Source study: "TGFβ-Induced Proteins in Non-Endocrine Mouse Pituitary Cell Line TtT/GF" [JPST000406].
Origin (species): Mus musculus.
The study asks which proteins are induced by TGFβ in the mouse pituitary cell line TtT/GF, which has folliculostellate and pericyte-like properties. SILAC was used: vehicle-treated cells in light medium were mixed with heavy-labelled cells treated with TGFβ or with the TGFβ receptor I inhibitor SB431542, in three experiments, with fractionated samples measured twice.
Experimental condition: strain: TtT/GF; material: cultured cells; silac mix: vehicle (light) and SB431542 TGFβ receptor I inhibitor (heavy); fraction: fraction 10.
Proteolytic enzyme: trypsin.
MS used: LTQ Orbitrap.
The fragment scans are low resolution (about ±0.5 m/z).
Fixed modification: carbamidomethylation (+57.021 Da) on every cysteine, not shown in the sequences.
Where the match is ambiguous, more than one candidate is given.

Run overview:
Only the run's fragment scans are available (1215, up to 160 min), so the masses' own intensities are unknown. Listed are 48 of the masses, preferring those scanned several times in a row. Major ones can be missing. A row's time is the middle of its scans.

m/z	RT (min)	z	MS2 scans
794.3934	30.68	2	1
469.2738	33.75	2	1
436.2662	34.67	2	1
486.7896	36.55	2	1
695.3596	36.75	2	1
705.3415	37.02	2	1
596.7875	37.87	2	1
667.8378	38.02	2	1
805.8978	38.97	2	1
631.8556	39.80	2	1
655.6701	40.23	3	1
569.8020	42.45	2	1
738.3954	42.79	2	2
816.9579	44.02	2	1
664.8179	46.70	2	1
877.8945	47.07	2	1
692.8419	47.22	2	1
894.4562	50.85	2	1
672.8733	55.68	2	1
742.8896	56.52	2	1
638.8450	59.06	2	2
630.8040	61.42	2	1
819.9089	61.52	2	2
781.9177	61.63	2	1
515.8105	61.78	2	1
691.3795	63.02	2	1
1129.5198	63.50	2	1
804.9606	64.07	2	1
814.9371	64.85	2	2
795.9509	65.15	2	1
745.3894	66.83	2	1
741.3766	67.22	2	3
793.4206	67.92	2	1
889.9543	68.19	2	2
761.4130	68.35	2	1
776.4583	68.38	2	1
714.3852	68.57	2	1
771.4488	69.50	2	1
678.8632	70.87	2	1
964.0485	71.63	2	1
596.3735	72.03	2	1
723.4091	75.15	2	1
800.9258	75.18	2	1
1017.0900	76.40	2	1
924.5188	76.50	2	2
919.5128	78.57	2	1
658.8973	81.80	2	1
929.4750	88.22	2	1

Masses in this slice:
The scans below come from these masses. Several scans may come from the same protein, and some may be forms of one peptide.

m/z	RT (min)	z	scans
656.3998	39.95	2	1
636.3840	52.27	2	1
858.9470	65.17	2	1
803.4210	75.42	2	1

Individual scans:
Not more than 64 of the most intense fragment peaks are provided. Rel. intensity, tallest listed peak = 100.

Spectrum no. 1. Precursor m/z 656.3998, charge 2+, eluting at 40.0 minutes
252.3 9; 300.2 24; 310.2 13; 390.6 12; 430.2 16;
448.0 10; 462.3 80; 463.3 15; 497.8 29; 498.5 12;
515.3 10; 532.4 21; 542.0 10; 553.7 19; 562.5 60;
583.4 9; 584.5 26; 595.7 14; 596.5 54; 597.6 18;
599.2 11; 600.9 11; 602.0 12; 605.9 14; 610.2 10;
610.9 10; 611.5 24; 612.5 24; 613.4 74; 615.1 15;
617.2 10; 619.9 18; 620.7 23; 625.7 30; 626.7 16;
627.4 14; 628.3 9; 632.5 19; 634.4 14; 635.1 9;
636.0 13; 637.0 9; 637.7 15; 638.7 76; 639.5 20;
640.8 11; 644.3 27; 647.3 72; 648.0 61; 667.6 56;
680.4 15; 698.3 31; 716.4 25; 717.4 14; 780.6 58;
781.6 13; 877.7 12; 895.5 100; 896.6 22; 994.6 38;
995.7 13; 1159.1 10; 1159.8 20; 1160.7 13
Rank 1: TSEVDLAK(+6)PLVK(+6) - confident, 99%
From: Programmed cell death 6-interacting protein (Pdcd6ip, Q9WU78)
What each peak is: 252.3 = y2+, 300.2 = b3-H2O+, 462.3 = y4+, 463.3 = y4+ M+1, 532.4 = b5+, 562.5 = y10++, 596.5 = y5+, 597.6 = y5+ M+1, 605.9 = y11++, 627.4 = b6-H2O+, 647.3 = parent-H2O++, 667.6 = y6+, 716.4 = b7+, 717.4 = b7+ M+1, 780.6 = y7+, 781.6 = y7+ M+1, 877.7 = y8-H2O+, 895.5 = y8+, 896.6 = y8+ M+1, 994.6 = y9+, 995.7 = y9+ M+1, 1159.8 = b11+, 1160.7 = b11+ M+1

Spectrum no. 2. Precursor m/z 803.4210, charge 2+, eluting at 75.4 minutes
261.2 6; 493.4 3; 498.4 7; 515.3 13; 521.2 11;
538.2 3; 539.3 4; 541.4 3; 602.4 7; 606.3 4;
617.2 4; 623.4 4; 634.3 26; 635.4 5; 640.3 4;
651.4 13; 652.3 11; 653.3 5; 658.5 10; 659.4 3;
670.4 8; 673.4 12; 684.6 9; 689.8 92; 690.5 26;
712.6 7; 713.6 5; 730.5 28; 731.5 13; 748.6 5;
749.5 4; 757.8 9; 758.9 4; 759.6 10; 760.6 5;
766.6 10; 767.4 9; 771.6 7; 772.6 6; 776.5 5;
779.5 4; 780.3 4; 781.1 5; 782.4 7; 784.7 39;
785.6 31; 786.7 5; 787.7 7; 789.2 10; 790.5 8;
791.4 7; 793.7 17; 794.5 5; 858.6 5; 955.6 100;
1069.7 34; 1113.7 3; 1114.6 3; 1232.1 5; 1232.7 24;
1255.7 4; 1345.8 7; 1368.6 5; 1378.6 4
Rank 1: LFIYNPSSGEFLGR(+6) - confident, 99%
From: Sodium/potassium-transporting ATPase subunit beta-3 (Atp1b3, P97370)
What each peak is: 261.2 = b2+, 498.4 = y4+, 623.4 = a5+, 634.3 = b5-NH3+, 635.4 = b5-NH3+ M+1, 651.4 = b5+, 673.4 = y12++, 684.6 = y6+, 730.5 = b6-H2O+, 748.6 = b6+, 771.6 = y7+, 858.6 = y8+, 955.6 = y9+, 1069.7 = y10+, 1232.7 = y11+, 1255.7 = b11+, 1345.8 = y12+, 1368.6 = b12+

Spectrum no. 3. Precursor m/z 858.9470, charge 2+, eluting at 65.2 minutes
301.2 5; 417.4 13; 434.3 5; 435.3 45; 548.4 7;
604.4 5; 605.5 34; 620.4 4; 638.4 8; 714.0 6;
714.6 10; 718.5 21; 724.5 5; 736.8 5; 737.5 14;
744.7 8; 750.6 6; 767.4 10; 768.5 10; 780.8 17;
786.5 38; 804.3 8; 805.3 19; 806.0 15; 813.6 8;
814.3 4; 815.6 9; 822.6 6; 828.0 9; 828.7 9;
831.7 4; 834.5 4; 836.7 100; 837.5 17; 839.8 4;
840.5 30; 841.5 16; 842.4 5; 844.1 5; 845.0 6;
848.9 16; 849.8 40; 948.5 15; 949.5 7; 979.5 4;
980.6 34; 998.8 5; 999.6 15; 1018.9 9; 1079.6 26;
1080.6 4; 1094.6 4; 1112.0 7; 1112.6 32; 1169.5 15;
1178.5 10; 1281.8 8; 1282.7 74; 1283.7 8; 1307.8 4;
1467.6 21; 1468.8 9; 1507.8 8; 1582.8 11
Rank 1: K(+6)DCEVVMMIGLPGAGK(+6) - confident, 99%
From: Heterogeneous nuclear ribonucleoprotein U (Hnrnpu, Q8VEK3)
What each peak is: 435.3 = y5+, 548.4 = y6+, 605.5 = y7+, 620.4 = b5-H2O+, 638.4 = b5+, 718.5 = y8+, 737.5 = b6+, 849.8 = parent-H2O++, 980.6 = y10+, 999.6 = b8+, 1079.6 = y11+, 1080.6 = y11+ M+1, 1094.6 = b9-H2O+, 1112.6 = b9+, 1169.5 = b10+, 1282.7 = b11+, 1283.7 = b11+ M+1, 1307.8 = y13+, 1507.8 = b14+, 1582.8 = y15+

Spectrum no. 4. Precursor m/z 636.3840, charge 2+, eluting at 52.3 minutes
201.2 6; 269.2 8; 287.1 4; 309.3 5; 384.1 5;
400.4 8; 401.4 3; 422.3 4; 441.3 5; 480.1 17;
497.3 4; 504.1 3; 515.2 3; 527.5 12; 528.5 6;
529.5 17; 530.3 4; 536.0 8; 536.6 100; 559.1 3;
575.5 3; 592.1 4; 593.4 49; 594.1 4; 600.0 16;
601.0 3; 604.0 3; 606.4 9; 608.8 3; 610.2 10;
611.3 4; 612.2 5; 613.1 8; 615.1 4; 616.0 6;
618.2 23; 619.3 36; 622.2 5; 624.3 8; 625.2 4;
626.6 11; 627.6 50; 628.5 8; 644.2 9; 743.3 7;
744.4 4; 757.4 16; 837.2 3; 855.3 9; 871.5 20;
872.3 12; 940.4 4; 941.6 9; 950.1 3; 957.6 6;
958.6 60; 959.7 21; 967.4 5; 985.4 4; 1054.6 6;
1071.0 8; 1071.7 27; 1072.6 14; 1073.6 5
Rank 1: SLLSNLDEIK(+6)K(+6) - confident, 99%
From: Programmed cell death 6-interacting protein (Pdcd6ip, Q9WU78)
What each peak is: 201.2 = b2+, 269.2 = y2-H2O+, 287.1 = y2+, 400.4 = y3+, 480.1 = y8++, 497.3 = b5-H2O+, 515.2 = b5+, 527.5 = y9-H2O++, 529.5 = y4+, 530.3 = y4+ M+1, 536.6 = y9++, 610.2 = b6-H2O+, 627.6 = parent-H2O++, 644.2 = y5+, 743.3 = b7+, 744.4 = b7+ M+1, 757.4 = y6+, 855.3 = b8-NH3+, 871.5 = y7+, 941.6 = y8-NH3+, 957.6 = a9+, 958.6 = y8+, 959.7 = y8+ M+1, 967.4 = b9-H2O+, 985.4 = b9+, 1054.6 = y9-NH3+, 1071.7 = y9+, 1072.6 = y9+ M+1

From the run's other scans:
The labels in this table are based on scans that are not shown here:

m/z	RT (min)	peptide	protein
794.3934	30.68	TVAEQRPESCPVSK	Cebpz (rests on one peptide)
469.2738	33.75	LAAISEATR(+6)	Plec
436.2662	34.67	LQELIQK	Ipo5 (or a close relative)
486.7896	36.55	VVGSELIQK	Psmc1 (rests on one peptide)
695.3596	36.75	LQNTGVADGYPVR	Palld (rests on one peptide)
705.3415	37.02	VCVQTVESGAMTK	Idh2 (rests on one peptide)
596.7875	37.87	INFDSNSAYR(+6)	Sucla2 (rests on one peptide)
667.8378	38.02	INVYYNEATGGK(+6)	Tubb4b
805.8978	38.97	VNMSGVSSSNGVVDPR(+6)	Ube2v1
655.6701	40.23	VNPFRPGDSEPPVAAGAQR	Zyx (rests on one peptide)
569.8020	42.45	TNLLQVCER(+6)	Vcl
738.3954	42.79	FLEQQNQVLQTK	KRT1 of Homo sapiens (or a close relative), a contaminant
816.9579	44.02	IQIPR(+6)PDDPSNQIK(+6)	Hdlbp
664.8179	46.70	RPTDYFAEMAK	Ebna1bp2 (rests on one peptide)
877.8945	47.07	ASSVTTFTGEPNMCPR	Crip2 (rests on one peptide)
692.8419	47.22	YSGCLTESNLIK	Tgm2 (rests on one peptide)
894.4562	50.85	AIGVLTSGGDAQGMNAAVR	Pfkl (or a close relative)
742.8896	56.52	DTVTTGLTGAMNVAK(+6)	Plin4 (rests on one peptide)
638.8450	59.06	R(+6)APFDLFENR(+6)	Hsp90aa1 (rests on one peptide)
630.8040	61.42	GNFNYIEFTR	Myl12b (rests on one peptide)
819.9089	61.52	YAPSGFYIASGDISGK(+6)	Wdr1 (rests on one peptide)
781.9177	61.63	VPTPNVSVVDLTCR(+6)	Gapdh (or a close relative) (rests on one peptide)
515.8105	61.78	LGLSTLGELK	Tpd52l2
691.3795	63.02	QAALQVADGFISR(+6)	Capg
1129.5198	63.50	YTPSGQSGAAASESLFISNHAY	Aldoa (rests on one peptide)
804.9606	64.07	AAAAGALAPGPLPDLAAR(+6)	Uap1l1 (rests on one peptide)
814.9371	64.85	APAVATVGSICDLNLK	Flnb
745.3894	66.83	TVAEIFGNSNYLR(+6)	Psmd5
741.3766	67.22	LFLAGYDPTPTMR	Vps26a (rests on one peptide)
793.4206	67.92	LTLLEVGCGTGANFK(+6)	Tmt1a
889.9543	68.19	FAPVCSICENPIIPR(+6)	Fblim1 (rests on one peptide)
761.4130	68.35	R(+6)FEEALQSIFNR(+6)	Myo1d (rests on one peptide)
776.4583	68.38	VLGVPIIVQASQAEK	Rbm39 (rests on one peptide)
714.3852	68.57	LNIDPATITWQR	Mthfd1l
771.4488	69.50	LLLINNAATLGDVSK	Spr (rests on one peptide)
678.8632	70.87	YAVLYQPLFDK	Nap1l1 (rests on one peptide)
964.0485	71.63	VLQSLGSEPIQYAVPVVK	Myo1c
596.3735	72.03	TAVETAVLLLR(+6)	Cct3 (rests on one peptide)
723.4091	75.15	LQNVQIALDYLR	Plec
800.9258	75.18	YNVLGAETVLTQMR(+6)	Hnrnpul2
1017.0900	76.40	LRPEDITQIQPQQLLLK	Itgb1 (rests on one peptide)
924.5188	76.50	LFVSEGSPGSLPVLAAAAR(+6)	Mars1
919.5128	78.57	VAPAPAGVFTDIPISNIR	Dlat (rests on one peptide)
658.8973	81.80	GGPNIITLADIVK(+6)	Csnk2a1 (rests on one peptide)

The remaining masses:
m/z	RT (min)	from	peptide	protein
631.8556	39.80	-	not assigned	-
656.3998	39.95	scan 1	TSEVDLAK(+6)PLVK(+6)	Pdcd6ip
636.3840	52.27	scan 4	SLLSNLDEIK(+6)K(+6)	Pdcd6ip
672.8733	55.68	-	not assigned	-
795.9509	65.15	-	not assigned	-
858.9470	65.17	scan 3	K(+6)DCEVVMMIGLPGAGK(+6)	Hnrnpu
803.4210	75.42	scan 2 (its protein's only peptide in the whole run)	LFIYNPSSGEFLGR(+6)	Atp1b3 (rests on one peptide)
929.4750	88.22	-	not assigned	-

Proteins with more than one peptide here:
- Scans 1 and 4: 2 peptides of Programmed cell death 6-interacting protein (Pdcd6ip, Q9WU78). These scans cover residues 12-23 and 554-564 of its 869 residues.